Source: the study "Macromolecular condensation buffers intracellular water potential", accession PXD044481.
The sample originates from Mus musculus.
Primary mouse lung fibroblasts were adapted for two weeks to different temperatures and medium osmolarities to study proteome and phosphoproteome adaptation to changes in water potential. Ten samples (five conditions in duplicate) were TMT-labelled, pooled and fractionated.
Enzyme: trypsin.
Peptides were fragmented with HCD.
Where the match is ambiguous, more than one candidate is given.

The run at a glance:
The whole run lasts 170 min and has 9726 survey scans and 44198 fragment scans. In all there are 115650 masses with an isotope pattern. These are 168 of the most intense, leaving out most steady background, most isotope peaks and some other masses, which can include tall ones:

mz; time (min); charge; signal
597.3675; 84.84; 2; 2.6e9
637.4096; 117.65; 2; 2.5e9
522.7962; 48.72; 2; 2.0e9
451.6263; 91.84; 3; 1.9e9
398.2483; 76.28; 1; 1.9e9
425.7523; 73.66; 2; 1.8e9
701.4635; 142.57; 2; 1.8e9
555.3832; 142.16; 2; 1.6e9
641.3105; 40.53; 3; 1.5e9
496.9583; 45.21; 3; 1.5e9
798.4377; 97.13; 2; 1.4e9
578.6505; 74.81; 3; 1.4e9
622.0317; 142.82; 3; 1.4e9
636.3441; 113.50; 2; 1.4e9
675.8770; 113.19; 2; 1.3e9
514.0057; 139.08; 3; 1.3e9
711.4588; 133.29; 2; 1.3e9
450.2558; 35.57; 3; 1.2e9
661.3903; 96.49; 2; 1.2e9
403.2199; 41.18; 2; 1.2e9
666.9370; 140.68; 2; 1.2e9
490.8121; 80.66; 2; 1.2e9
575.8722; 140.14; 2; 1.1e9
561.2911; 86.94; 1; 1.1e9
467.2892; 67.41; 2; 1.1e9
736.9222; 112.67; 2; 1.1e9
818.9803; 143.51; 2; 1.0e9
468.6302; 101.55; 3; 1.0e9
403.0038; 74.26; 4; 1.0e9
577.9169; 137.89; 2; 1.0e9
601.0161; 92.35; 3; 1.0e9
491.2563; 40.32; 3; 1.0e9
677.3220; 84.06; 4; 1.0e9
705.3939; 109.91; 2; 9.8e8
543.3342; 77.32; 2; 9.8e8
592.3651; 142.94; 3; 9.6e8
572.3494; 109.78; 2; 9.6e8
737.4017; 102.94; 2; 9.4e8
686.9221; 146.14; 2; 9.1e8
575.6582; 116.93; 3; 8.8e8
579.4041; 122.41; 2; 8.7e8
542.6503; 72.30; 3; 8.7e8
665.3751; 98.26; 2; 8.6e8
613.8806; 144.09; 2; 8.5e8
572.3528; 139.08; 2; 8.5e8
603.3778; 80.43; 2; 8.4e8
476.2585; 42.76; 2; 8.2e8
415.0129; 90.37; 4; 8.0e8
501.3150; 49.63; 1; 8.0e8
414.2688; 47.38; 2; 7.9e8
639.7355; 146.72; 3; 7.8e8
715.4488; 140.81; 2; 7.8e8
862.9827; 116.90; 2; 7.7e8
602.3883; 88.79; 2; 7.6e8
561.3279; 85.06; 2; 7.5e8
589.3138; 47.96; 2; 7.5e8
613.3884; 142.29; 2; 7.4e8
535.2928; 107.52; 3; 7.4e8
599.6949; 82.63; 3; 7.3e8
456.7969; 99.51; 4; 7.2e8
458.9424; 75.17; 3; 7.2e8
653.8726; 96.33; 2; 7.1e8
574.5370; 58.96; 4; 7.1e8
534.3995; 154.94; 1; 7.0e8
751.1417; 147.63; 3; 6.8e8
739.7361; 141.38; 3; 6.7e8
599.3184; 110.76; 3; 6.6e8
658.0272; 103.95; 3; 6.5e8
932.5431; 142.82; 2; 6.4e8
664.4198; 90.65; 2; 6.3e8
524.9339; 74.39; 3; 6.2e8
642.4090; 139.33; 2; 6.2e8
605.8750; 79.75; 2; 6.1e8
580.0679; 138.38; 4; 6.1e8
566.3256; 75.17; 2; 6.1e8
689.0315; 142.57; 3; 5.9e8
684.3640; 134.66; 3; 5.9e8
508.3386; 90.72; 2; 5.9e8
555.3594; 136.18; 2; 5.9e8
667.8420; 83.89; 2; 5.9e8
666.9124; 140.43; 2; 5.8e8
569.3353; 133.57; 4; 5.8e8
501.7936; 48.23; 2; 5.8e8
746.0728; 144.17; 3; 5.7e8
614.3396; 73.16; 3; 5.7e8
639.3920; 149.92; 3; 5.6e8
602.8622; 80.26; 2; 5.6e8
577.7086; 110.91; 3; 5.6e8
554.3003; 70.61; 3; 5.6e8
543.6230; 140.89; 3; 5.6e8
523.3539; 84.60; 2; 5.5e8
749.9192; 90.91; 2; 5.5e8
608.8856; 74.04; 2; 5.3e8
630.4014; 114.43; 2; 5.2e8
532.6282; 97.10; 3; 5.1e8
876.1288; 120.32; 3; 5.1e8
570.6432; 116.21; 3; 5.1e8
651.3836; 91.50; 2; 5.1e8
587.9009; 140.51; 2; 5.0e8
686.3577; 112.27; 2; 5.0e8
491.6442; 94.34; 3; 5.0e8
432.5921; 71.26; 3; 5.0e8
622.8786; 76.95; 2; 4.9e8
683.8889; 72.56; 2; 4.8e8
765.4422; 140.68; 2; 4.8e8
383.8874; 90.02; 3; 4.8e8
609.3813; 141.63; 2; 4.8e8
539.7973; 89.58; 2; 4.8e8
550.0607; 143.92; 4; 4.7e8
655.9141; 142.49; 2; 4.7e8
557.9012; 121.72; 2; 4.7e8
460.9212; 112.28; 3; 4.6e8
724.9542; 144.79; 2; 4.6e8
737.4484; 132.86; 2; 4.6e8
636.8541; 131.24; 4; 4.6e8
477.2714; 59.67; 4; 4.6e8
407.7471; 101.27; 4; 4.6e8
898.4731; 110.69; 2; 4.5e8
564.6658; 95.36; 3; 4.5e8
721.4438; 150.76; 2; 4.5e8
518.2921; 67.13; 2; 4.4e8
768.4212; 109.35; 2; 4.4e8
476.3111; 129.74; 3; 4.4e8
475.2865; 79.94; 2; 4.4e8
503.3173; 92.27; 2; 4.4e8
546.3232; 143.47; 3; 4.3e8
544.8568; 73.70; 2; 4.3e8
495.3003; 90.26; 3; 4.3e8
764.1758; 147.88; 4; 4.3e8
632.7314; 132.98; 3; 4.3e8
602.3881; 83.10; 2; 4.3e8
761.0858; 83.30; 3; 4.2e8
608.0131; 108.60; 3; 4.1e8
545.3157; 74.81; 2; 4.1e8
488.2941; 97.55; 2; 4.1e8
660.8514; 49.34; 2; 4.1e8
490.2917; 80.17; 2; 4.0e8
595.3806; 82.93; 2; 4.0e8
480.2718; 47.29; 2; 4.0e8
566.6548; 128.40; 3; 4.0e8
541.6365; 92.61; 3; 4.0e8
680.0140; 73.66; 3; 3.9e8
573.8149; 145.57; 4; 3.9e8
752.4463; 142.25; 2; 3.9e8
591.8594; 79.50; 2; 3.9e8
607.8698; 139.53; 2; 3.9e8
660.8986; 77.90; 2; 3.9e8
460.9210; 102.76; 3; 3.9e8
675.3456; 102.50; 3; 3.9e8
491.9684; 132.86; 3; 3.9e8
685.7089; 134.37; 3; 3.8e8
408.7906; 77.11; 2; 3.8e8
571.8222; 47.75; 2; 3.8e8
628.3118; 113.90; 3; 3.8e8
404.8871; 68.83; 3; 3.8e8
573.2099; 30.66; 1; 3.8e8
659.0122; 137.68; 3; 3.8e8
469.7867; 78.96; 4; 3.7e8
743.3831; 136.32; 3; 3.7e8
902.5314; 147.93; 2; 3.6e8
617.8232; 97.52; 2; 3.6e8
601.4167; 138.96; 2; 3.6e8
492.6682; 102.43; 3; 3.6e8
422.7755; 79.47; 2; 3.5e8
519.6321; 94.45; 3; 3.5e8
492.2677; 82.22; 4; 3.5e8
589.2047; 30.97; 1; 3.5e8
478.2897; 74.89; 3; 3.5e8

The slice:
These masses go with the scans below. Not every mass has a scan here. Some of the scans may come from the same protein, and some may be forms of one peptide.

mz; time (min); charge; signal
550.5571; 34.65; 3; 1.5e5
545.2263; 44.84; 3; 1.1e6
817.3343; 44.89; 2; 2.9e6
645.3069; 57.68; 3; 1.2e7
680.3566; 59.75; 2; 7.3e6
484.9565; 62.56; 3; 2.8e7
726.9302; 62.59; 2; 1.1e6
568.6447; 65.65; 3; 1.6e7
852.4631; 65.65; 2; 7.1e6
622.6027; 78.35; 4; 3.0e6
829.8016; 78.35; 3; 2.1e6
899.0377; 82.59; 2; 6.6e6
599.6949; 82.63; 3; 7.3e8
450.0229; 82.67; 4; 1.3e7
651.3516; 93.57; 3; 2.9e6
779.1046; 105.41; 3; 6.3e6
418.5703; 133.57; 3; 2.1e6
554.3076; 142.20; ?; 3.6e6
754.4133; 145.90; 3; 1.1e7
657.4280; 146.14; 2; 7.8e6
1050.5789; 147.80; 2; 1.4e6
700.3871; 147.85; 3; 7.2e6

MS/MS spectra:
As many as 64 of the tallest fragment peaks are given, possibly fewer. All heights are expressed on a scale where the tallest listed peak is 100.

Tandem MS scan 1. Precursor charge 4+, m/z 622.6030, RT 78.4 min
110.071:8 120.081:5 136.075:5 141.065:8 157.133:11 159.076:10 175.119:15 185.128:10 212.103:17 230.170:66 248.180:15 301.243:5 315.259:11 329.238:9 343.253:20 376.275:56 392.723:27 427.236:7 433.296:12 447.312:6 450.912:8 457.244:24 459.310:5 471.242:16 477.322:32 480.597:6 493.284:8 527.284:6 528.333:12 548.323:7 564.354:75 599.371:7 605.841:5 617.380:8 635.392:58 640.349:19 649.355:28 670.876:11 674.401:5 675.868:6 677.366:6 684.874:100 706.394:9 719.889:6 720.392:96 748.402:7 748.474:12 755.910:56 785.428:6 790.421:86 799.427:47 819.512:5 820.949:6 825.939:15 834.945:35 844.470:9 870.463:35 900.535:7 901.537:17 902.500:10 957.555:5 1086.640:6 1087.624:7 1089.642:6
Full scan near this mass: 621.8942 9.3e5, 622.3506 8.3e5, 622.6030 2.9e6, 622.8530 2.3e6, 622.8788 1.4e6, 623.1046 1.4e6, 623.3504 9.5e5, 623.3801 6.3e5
Best match: (tmt)-SVSTRPQPAGSAAASAALASTK(tmt) (almost certain)
From: Synergin gamma (Synrg, Q5SV85)
Marked peaks: [(141.065, "SA-H2O internal"), (157.133, "AL-CO internal"), (159.076, "SA internal"), (185.128, "AL internal"), (230.170, "intact tag"), (376.275, "y1"), (459.310, "y2-H2O"), (477.322, "y2"), (493.284, "b7²⁺"), (564.354, "y3"), (605.841, "b10²⁺"), (617.380, "y4-H2O"), (635.392, "y4"), (640.349, "b11-H2O²⁺"), (649.355, "b11²⁺"), (675.868, "b12-H2O²⁺"), (684.874, "b12²⁺"), (720.392, "b13²⁺"), (748.474, "y5"), (755.910, "b14²⁺"), (790.421, "b15-H2O²⁺"), (799.427, "b15²⁺"), (819.512, "y6"), (825.939, "b16-H2O²⁺"), (834.945, "b16²⁺"), (870.463, "b17²⁺")]

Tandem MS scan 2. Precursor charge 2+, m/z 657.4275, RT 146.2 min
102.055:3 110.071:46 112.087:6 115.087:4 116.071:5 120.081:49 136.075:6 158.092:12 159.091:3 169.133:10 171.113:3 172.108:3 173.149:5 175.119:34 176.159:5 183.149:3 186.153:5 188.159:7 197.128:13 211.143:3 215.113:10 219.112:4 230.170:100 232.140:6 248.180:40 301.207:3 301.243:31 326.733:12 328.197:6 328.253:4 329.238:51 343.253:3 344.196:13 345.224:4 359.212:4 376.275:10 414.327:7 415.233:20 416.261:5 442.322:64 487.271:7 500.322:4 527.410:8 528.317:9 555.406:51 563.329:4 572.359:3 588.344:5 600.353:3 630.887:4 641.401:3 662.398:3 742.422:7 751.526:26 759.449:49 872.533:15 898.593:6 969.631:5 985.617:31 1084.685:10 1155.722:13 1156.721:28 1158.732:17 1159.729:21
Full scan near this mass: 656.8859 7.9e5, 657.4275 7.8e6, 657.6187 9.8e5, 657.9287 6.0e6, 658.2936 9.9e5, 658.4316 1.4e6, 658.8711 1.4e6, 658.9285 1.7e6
Best match: (tmt)-VLIPVFALGR (almost certain)
From: Integrator complex subunit 11 (Ints11, Q9CWS4)
Marked peaks: [(112.087, "immonium R-NH3"), (120.081, "immonium F"), (158.092, "y1-NH3"), (169.133, "PV-CO internal"), (171.113, "LG internal"), (175.119, "y1"), (183.149, "IP-CO internal"), (197.128, "PV internal"), (211.143, "IP internal"), (215.113, "y2-NH3"), (219.112, "FA internal"), (230.170, "intact tag"), (232.140, "y2"), (301.243, "a1"), (328.197, "y3-NH3"), (329.238, "b1"), (344.196, "PVF internal"), (345.224, "y3"), (414.327, "a2"), (415.233, "PVFA internal"), (416.261, "y4"), (442.322, "b2"), (527.410, "a3"), (528.317, "PVFAL internal"), (555.406, "b3"), (563.329, "y5"), (662.398, "y6"), (742.422, "y7-NH3"), (751.526, "b5"), (759.449, "y7"), (872.533, "y8"), (898.593, "b6"), (969.631, "b7"), (985.617, "y9")]

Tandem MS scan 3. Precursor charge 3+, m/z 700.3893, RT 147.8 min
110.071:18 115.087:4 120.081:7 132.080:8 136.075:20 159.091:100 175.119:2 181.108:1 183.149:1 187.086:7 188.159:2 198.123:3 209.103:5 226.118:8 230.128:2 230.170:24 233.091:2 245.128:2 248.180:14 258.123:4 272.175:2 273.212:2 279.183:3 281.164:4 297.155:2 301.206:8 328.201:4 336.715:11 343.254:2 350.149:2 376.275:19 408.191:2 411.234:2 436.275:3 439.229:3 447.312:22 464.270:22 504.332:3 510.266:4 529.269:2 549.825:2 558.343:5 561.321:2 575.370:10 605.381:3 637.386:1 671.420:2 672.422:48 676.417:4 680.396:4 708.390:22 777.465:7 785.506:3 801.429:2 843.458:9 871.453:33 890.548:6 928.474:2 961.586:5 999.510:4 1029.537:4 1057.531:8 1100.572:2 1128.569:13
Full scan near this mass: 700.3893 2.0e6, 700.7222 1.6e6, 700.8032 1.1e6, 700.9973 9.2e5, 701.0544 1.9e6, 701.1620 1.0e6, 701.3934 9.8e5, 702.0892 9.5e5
Best match: (tmt)-AYPFYWAWLPQAK(tmt) (almost certain)
From: Phosphatidylinositol 4-kinase type 2-alpha (Pi4k2a, Q2TBE6)
Marked peaks: [(120.081, "immonium F"), (136.075, "immonium Y"), (159.091, "immonium W"), (198.123, "PQ-CO internal"), (226.118, "PQ internal"), (230.128, "WA-CO internal"), (230.170, "intact tag"), (245.128, "PF internal"), (258.123, "WA internal"), (273.212, "a1"), (297.155, "PQA internal"), (301.206, "b1"), (328.201, "y4-NH3²⁺"), (336.715, "y4²⁺"), (350.149, "YW internal"), (376.275, "y1"), (408.191, "YPF internal"), (436.275, "a2"), (447.312, "y2"), (464.270, "b2"), (558.343, "y3-NH3"), (561.321, "b3"), (575.370, "y3"), (672.422, "y4"), (680.396, "a4"), (708.390, "b4"), (785.506, "y5"), (843.458, "a5"), (871.453, "b5"), (1029.537, "a6"), (1057.531, "b6"), (1100.572, "a7"), (1128.569, "b7")]

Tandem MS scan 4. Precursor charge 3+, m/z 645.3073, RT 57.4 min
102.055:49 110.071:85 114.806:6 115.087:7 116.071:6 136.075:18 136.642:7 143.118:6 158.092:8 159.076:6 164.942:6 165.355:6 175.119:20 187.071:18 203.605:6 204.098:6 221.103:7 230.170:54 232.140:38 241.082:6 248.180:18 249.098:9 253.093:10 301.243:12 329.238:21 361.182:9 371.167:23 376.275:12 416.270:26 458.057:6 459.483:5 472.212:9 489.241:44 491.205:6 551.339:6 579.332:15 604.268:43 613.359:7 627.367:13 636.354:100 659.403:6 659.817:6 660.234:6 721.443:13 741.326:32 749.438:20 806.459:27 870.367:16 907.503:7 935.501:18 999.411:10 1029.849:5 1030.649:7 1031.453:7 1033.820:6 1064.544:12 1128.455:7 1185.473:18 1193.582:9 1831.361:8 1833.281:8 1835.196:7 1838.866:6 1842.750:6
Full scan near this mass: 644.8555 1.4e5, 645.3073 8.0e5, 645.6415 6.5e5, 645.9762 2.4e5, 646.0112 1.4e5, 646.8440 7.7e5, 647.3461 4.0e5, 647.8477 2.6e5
Best match: (tmt)-VSYGIGEEEHDQEGR (almost certain)
From: DNA repair nuclease/redox regulator APEX1 (Apex1, P28352)
Marked peaks: [(102.055, "immonium E"), (110.071, "immonium H"), (136.075, "immonium Y"), (158.092, "y1-NH3"), (159.076, "GE-CO internal"), (175.119, "y1"), (187.071, "GE internal"), (230.170, "intact tag"), (232.140, "y2"), (253.093, "HD internal"), (301.243, "a1"), (329.238, "b1"), (361.182, "y3"), (371.167, "y6²⁺"), (416.270, "b2"), (472.212, "y4-NH3"), (489.241, "y4"), (491.205, "y8-H2O²⁺"), (551.339, "a3"), (579.332, "b3"), (604.268, "y5"), (636.354, "b4"), (721.443, "a5"), (741.326, "y6"), (749.438, "b5"), (806.459, "b6"), (870.367, "y7"), (907.503, "a7"), (935.501, "b7"), (999.411, "y8"), (1064.544, "b8"), (1128.455, "y9"), (1185.473, "y10"), (1193.582, "b9")]

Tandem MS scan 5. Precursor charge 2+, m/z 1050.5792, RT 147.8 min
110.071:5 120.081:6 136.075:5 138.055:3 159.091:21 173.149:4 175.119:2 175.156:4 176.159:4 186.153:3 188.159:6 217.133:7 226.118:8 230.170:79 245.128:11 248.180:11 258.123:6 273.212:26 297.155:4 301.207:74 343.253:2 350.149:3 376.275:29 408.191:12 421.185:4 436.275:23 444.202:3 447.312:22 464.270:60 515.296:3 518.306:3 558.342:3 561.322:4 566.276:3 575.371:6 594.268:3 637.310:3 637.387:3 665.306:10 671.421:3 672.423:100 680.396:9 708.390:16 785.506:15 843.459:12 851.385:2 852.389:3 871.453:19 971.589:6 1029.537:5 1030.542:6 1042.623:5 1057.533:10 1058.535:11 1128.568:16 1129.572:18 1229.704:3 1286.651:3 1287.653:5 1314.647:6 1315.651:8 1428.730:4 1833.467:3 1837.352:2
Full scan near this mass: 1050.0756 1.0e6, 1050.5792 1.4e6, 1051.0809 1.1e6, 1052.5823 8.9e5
Best match: (tmt)-AYPFYWAWLPQAK(tmt) at M+1 (almost certain)
From: Phosphatidylinositol 4-kinase type 2-alpha (Pi4k2a, Q2TBE6)
Marked peaks: [(120.081, "immonium F"), (136.075, "immonium Y"), (159.091, "immonium W"), (217.133, "PF-CO internal"), (226.118, "PQ internal"), (230.170, "intact tag"), (245.128, "PF internal"), (258.123, "WA internal"), (273.212, "a1"), (297.155, "PQA internal"), (301.207, "b1"), (350.149, "YW internal"), (376.275, "y1"), (408.191, "YPF internal"), (421.185, "YWA internal"), (436.275, "a2"), (444.202, "WAW internal"), (447.312, "y2"), (464.270, "b2"), (558.342, "y3-NH3"), (561.322, "b3"), (575.371, "y3"), (594.268, "PFYW internal"), (665.306, "PFYWA internal"), (672.423, "y4"), (680.396, "a4"), (708.390, "b4"), (785.506, "y5"), (843.459, "a5"), (851.385, "PFYWAW internal"), (852.389, "PFYWAW internal iso1"), (871.453, "b5"), (971.589, "y6"), (1029.537, "a6"), (1030.542, "a6 iso1"), (1042.623, "y7"), (1057.533, "b6"), (1058.535, "b6 iso1"), (1128.568, "b7"), (1129.572, "b7 iso1"), (1286.651, "a8"), (1287.653, "a8 iso1"), (1314.647, "b8"), (1315.651, "b8 iso1")]

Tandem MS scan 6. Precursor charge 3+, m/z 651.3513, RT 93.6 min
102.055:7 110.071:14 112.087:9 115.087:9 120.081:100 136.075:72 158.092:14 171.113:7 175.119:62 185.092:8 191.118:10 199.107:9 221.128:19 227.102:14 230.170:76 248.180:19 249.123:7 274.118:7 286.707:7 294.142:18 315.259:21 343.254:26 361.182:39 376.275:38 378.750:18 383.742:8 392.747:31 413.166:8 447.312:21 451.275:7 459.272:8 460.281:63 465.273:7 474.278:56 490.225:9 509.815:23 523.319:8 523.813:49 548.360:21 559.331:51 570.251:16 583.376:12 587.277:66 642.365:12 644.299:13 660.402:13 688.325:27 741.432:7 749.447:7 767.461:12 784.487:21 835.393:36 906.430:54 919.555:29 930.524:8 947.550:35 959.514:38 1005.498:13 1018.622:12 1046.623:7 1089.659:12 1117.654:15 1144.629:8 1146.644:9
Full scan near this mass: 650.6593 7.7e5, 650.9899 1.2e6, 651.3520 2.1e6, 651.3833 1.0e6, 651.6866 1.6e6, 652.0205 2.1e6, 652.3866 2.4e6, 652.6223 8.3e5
Best match: (tmt)-RITPSYVAFTPEGER (almost certain)
From: Endoplasmic reticulum chaperone BiP (Hspa5, P20029)
Marked peaks: [(102.055, "immonium E"), (112.087, "immonium R-NH3"), (120.081, "immonium F"), (136.075, "immonium Y"), (158.092, "y1-NH3"), (171.113, "VA internal"), (175.119, "y1"), (185.092, "PS internal"), (199.107, "TP internal"), (221.128, "FT-CO internal"), (227.102, "PE internal"), (230.170, "intact tag"), (249.123, "FT internal"), (294.142, "y5²⁺"), (361.182, "y3"), (383.742, "b5-H2O²⁺"), (392.747, "b5²⁺"), (413.166, "PEGE internal"), (465.273, "b6-H2O²⁺"), (474.278, "b6²⁺"), (490.225, "y4"), (523.813, "b7²⁺"), (559.331, "b8²⁺"), (570.251, "y5-NH3"), (583.376, "b3-NH3"), (587.277, "y5"), (688.325, "y6"), (767.461, "b5-NH3"), (784.487, "b5"), (835.393, "y7"), (906.430, "y8"), (919.555, "a6"), (930.524, "b6-NH3"), (947.550, "b6"), (1005.498, "y9"), (1018.622, "a7"), (1046.623, "b7"), (1089.659, "a8"), (1117.654, "b8")]

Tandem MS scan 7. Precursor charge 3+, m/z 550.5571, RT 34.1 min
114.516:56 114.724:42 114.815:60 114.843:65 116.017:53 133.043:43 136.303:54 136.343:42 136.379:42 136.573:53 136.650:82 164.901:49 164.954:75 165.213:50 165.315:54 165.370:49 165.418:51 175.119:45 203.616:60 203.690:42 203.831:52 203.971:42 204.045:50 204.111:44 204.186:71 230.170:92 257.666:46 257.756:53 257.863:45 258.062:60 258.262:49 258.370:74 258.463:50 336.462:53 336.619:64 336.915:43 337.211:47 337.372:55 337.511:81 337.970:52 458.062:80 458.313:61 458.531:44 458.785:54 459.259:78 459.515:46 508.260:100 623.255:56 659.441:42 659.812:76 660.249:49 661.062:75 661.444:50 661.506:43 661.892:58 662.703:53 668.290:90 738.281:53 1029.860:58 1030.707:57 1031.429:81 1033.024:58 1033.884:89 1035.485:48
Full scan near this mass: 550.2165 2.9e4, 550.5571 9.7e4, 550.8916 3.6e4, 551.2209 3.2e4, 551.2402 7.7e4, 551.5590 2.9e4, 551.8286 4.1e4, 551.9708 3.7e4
Best match: (tmt)-YDC(cam)PM(ox)DNSSC(cam)R (highly likely)
From: Phosphatidylinositol 4-kinase type 2-alpha (Pi4k2a, Q2TBE6)
Marked peaks: [(133.043, "immonium C(cam)"), (175.119, "y1"), (230.170, "intact tag"), (508.260, "b2"), (623.255, "y5"), (668.290, "b3"), (738.281, "y6")]

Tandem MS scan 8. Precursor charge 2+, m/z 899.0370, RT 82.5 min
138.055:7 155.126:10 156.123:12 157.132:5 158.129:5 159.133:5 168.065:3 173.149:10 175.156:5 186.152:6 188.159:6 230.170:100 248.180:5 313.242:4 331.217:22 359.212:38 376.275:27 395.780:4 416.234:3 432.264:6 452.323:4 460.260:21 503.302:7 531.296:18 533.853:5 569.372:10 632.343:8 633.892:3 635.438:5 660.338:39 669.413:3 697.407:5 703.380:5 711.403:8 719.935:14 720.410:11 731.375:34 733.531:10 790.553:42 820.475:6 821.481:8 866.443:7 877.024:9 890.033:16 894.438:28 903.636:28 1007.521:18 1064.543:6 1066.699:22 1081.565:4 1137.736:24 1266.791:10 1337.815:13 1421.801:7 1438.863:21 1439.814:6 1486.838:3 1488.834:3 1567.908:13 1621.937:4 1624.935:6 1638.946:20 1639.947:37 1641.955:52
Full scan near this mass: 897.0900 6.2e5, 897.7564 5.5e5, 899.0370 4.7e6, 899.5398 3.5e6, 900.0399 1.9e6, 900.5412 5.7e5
Best match: (tmt)-ETAEAYLGK(tmt)K(tmt) (almost certain)
From: Endoplasmic reticulum chaperone BiP (Hspa5, P20029)
Marked peaks: [(230.170, "intact tag"), (331.217, "a1"), (359.212, "b1"), (376.275, "y1"), (432.264, "a2"), (460.260, "b2"), (503.302, "a3"), (531.296, "b3"), (533.853, "y5²⁺"), (569.372, "y6²⁺"), (632.343, "a4"), (633.892, "y7²⁺"), (660.338, "b4"), (669.413, "y8²⁺"), (703.380, "a5"), (711.403, "b9²⁺"), (719.935, "y9²⁺"), (731.375, "b5"), (733.531, "y2"), (790.553, "y3"), (866.443, "a6"), (890.033, "precursor-H2O²⁺"), (894.438, "b6"), (903.636, "y4"), (1007.521, "b7"), (1064.543, "b8"), (1066.699, "y5"), (1137.736, "y6"), (1337.815, "y8"), (1421.801, "b9"), (1438.863, "y9")]

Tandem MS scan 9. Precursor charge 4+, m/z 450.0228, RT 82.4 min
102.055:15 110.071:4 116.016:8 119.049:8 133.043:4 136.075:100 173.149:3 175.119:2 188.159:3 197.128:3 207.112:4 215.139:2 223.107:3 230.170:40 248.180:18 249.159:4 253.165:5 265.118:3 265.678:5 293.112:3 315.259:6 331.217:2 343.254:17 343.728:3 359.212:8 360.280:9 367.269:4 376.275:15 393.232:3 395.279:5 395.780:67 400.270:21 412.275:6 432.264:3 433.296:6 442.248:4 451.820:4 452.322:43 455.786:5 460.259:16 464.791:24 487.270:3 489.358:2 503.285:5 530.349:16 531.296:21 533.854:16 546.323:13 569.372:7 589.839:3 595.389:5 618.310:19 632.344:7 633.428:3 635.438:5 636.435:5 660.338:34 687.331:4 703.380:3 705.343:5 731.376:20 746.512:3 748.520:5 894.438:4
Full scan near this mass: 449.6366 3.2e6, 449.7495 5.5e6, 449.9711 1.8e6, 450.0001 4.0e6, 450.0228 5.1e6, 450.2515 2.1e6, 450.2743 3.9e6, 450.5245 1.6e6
Same neutral mass as scan 8, at another charge and at about the same time. The peaks in common include that scan's b2, b3, b4, b5, b6, y1, y5²⁺ and y6²⁺.
Best match: (tmt)-ETAEAYLGK(tmt)K(tmt) (almost certain)
From: Endoplasmic reticulum chaperone BiP (Hspa5, P20029)
Marked peaks: [(102.055, "immonium E"), (136.075, "immonium Y"), (230.170, "intact tag"), (331.217, "a1"), (359.212, "b1"), (367.269, "y2²⁺"), (376.275, "y1"), (395.780, "y3²⁺"), (432.264, "a2"), (442.248, "b2-H2O"), (452.322, "y4²⁺"), (460.259, "b2"), (531.296, "b3"), (533.854, "y5²⁺"), (569.372, "y6²⁺"), (632.344, "a4"), (660.338, "b4"), (703.380, "a5"), (731.376, "b5"), (894.438, "b6")]

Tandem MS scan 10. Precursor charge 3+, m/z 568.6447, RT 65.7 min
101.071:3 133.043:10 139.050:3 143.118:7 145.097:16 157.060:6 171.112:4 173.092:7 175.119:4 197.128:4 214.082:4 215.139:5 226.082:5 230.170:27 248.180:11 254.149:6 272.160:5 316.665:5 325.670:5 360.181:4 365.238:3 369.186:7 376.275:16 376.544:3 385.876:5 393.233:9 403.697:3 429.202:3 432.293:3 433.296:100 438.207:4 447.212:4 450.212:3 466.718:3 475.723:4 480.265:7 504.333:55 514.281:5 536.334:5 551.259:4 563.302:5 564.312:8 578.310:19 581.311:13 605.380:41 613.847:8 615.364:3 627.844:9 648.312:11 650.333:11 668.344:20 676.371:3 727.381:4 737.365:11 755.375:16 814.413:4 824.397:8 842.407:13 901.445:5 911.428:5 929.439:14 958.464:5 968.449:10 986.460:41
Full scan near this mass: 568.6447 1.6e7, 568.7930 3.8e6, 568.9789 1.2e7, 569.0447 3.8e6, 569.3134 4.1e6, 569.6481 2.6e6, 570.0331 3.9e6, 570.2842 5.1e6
Best match: (tmt)-YSTSSSSGLTAGK(tmt) (almost certain)
From: MICOS complex subunit Mic60 (Immt, Q8CAQ8)
Marked peaks: [(143.118, "GL-CO internal"), (145.097, "TA-CO internal"), (171.112, "GL internal"), (173.092, "TA internal"), (197.128, "LT-H2O internal"), (215.139, "LT internal"), (230.170, "intact tag"), (254.149, "GLT-H2O internal"), (272.160, "GLT internal"), (365.238, "a1"), (376.275, "y1"), (393.233, "b1"), (433.296, "y2"), (480.265, "b2"), (504.333, "y3"), (563.302, "b3-H2O"), (581.311, "b3"), (605.380, "y4"), (650.333, "b4-H2O"), (668.344, "b4"), (727.381, "a5"), (737.365, "b5-H2O"), (755.375, "b5"), (814.413, "a6"), (824.397, "b6-H2O"), (842.407, "b6"), (901.445, "a7"), (911.428, "b7-H2O"), (929.439, "b7"), (958.464, "a8"), (968.449, "b8-H2O"), (986.460, "b8")]

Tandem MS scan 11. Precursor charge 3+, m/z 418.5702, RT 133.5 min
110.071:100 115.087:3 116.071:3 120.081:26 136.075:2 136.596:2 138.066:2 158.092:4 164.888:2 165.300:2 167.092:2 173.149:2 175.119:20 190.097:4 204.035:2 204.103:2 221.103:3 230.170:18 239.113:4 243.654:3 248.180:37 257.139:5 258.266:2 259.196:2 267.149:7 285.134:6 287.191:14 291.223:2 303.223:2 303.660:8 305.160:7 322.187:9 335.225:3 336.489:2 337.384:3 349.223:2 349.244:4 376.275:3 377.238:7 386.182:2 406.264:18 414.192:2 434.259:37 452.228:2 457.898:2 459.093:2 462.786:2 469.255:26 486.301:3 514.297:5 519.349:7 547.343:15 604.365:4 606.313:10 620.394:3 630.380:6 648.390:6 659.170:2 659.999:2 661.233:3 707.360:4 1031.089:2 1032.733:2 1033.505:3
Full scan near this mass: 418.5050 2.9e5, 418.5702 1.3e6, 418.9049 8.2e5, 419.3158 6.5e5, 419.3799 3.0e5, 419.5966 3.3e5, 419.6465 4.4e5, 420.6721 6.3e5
Best match: (tmt)-GFLTHFFR (almost certain)
From: Protein O-mannosyl-transferase TMEM260 (Tmem260, Q8BMD6)
Marked peaks: [(110.071, "immonium H"), (120.081, "immonium F"), (158.092, "y1-NH3"), (175.119, "y1"), (221.103, "TH-H2O internal"), (230.170, "intact tag"), (239.113, "TH internal"), (257.139, "HF-CO internal"), (259.196, "a1"), (285.134, "HF internal"), (287.191, "b1"), (303.660, "y4²⁺"), (305.160, "y2-NH3"), (322.187, "y2"), (386.182, "THF internal"), (406.264, "a2"), (434.259, "b2"), (452.228, "y3-NH3"), (469.255, "y3"), (519.349, "a3"), (547.343, "b3"), (606.313, "y4"), (620.394, "a4"), (630.380, "b4-H2O"), (648.390, "b4"), (707.360, "y5")]

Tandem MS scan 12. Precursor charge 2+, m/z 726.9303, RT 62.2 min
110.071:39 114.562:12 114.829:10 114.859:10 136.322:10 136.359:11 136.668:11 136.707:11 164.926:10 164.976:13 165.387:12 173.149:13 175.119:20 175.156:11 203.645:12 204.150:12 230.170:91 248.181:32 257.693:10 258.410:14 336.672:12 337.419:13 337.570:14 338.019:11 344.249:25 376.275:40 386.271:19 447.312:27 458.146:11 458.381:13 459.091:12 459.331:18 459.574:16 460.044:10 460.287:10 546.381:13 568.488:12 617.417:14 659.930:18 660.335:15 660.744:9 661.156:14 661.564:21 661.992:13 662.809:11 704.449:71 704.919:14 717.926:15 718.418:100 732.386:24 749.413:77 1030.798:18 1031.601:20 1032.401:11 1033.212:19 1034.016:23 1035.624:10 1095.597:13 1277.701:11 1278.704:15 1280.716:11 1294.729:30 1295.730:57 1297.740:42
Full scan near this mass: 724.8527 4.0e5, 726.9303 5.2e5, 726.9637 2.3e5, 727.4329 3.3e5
Best match: (tmt)-RTFDSAVAK(tmt) (almost certain)
From: MICOS complex subunit Mic60 (Immt, Q8CAQ8)
Marked peaks: [(230.170, "intact tag"), (376.275, "y1"), (386.271, "b1"), (447.312, "y2"), (546.381, "y3"), (617.417, "y4"), (704.449, "y5"), (717.926, "precursor-H2O²⁺"), (718.418, "precursor-NH3²⁺"), (732.386, "b4-NH3"), (749.413, "b4")]

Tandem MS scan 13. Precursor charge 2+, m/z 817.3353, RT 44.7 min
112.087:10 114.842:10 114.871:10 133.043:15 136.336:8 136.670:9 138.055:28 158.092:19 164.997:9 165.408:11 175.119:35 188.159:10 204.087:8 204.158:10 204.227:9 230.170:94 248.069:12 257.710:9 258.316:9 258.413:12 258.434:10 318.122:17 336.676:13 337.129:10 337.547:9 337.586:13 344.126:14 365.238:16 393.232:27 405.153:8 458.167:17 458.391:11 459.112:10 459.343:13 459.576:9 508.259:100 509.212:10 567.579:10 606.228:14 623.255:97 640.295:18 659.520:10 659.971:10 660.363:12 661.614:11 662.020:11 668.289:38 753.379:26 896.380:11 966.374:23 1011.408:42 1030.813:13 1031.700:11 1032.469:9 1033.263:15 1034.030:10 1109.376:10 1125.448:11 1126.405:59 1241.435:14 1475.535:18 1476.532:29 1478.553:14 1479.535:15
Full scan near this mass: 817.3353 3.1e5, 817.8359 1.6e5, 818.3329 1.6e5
Against scan 7, the neutral mass is about 15.99 Da lighter. Recurring here: scan 7's b2, b3, y1 and y5.
Best match: (tmt)-YDC(cam)PMDNSSC(cam)R (almost certain)
From: Phosphatidylinositol 4-kinase type 2-alpha (Pi4k2a, Q2TBE6)
Marked peaks: [(112.087, "immonium R-NH3"), (133.043, "immonium C(cam)"), (158.092, "y1-NH3"), (175.119, "y1"), (230.170, "intact tag"), (248.069, "SC(cam) internal"), (318.122, "y2-NH3"), (344.126, "PMD internal"), (365.238, "a1"), (393.232, "b1"), (405.153, "y3-NH3"), (458.167, "PMDN internal"), (508.259, "b2"), (509.212, "y4"), (606.228, "y5-NH3"), (623.255, "y5"), (640.295, "a3"), (668.289, "b3"), (896.380, "b5"), (966.374, "y8"), (1011.408, "b6"), (1109.376, "y9-NH3"), (1125.448, "b7"), (1126.405, "y9"), (1241.435, "y10")]

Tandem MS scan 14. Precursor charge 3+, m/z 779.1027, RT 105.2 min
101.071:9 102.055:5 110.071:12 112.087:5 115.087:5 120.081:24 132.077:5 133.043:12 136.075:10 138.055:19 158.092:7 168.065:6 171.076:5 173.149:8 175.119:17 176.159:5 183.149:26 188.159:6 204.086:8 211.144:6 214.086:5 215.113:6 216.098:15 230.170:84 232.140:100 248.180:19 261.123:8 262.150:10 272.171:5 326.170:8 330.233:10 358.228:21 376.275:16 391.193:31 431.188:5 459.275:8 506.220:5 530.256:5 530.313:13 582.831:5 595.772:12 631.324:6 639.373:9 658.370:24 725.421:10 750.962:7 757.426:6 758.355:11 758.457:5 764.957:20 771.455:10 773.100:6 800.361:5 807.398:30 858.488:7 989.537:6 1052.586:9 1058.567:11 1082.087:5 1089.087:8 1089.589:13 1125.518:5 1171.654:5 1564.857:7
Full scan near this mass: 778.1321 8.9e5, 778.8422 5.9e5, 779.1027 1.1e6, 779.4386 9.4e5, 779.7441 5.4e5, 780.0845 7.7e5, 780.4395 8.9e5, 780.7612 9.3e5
Best match: (tmt)-QTAQISAELK(tmt)PYVTDGR (almost certain)
From: Oxidoreductase NAD-binding domain-containing protein 1 (Oxnad1, Q8VE38)
Marked peaks: [(101.071, "immonium Q"), (102.055, "immonium E"), (112.087, "immonium R-NH3"), (136.075, "immonium Y"), (158.092, "y1-NH3"), (175.119, "y1"), (215.113, "y2-NH3"), (216.098, "y4-NH3²⁺"), (230.170, "intact tag"), (232.140, "y2"), (261.123, "PY internal"), (330.233, "a1"), (358.228, "b1"), (431.188, "y4-NH3"), (459.275, "b2"), (530.256, "y5-NH3"), (530.313, "b3"), (582.831, "y8²⁺"), (639.373, "y9²⁺"), (658.370, "b4"), (764.957, "b10²⁺"), (771.455, "b5"), (773.100, "precursor-H2O³⁺"), (807.398, "y7"), (858.488, "b6"), (989.537, "y16²⁺"), (1052.586, "b15²⁺"), (1058.567, "b8"), (1171.654, "b9"), (1564.857, "y12")]

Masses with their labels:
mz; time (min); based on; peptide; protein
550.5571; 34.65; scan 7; (tmt)-YDC(cam)PM(ox)DNSSC(cam)R; Pi4k2a
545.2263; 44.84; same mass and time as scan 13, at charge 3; (tmt)-YDC(cam)PMDNSSC(cam)R; Pi4k2a
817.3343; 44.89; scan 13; (tmt)-YDC(cam)PMDNSSC(cam)R; Pi4k2a
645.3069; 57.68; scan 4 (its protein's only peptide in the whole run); (tmt)-VSYGIGEEEHDQEGR; Apex1 (rests on one peptide)
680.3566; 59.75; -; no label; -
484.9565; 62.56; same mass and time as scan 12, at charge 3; (tmt)-RTFDSAVAK(tmt); Immt
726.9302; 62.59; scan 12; (tmt)-RTFDSAVAK(tmt); Immt
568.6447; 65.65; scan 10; (tmt)-YSTSSSSGLTAGK(tmt); Immt
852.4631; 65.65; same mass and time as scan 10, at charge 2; (tmt)-YSTSSSSGLTAGK(tmt); Immt
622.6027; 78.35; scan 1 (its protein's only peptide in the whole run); (tmt)-SVSTRPQPAGSAAASAALASTK(tmt); Synrg (rests on one peptide)
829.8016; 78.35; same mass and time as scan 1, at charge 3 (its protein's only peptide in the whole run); (tmt)-SVSTRPQPAGSAAASAALASTK(tmt); Synrg (rests on one peptide)
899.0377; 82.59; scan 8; (tmt)-ETAEAYLGK(tmt)K(tmt); Hspa5
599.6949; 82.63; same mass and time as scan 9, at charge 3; (tmt)-ETAEAYLGK(tmt)K(tmt); Hspa5
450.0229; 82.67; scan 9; (tmt)-ETAEAYLGK(tmt)K(tmt); Hspa5
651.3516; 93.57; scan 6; (tmt)-RITPSYVAFTPEGER; Hspa5
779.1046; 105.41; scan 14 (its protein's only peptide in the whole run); (tmt)-QTAQISAELK(tmt)PYVTDGR; Oxnad1 (rests on one peptide)
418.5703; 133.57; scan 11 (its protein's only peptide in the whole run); (tmt)-GFLTHFFR; Tmem260 (rests on one peptide)
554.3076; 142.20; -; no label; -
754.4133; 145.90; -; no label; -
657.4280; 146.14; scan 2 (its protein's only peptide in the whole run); (tmt)-VLIPVFALGR; Ints11 (rests on one peptide)
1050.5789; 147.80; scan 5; (tmt)-AYPFYWAWLPQAK(tmt) at M+1; Pi4k2a
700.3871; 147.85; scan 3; (tmt)-AYPFYWAWLPQAK(tmt); Pi4k2a

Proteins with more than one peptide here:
- Scans 3, 5, 7 and 13: 2 peptides of Phosphatidylinositol 4-kinase type 2-alpha (Pi4k2a, Q2TBE6). These scans cover residues 318-328 and 361-373 of its 479 residues.
- Scans 6, 8 and 9: 2 peptides of Endoplasmic reticulum chaperone BiP (Hspa5, P20029). These scans cover residues 61-75 and 156-165 of its 655 residues.
- Scans 10 and 12: 2 peptides of MICOS complex subunit Mic60 (Immt, Q8CAQ8). These scans cover residues 33-45 and 442-450 of its 757 residues.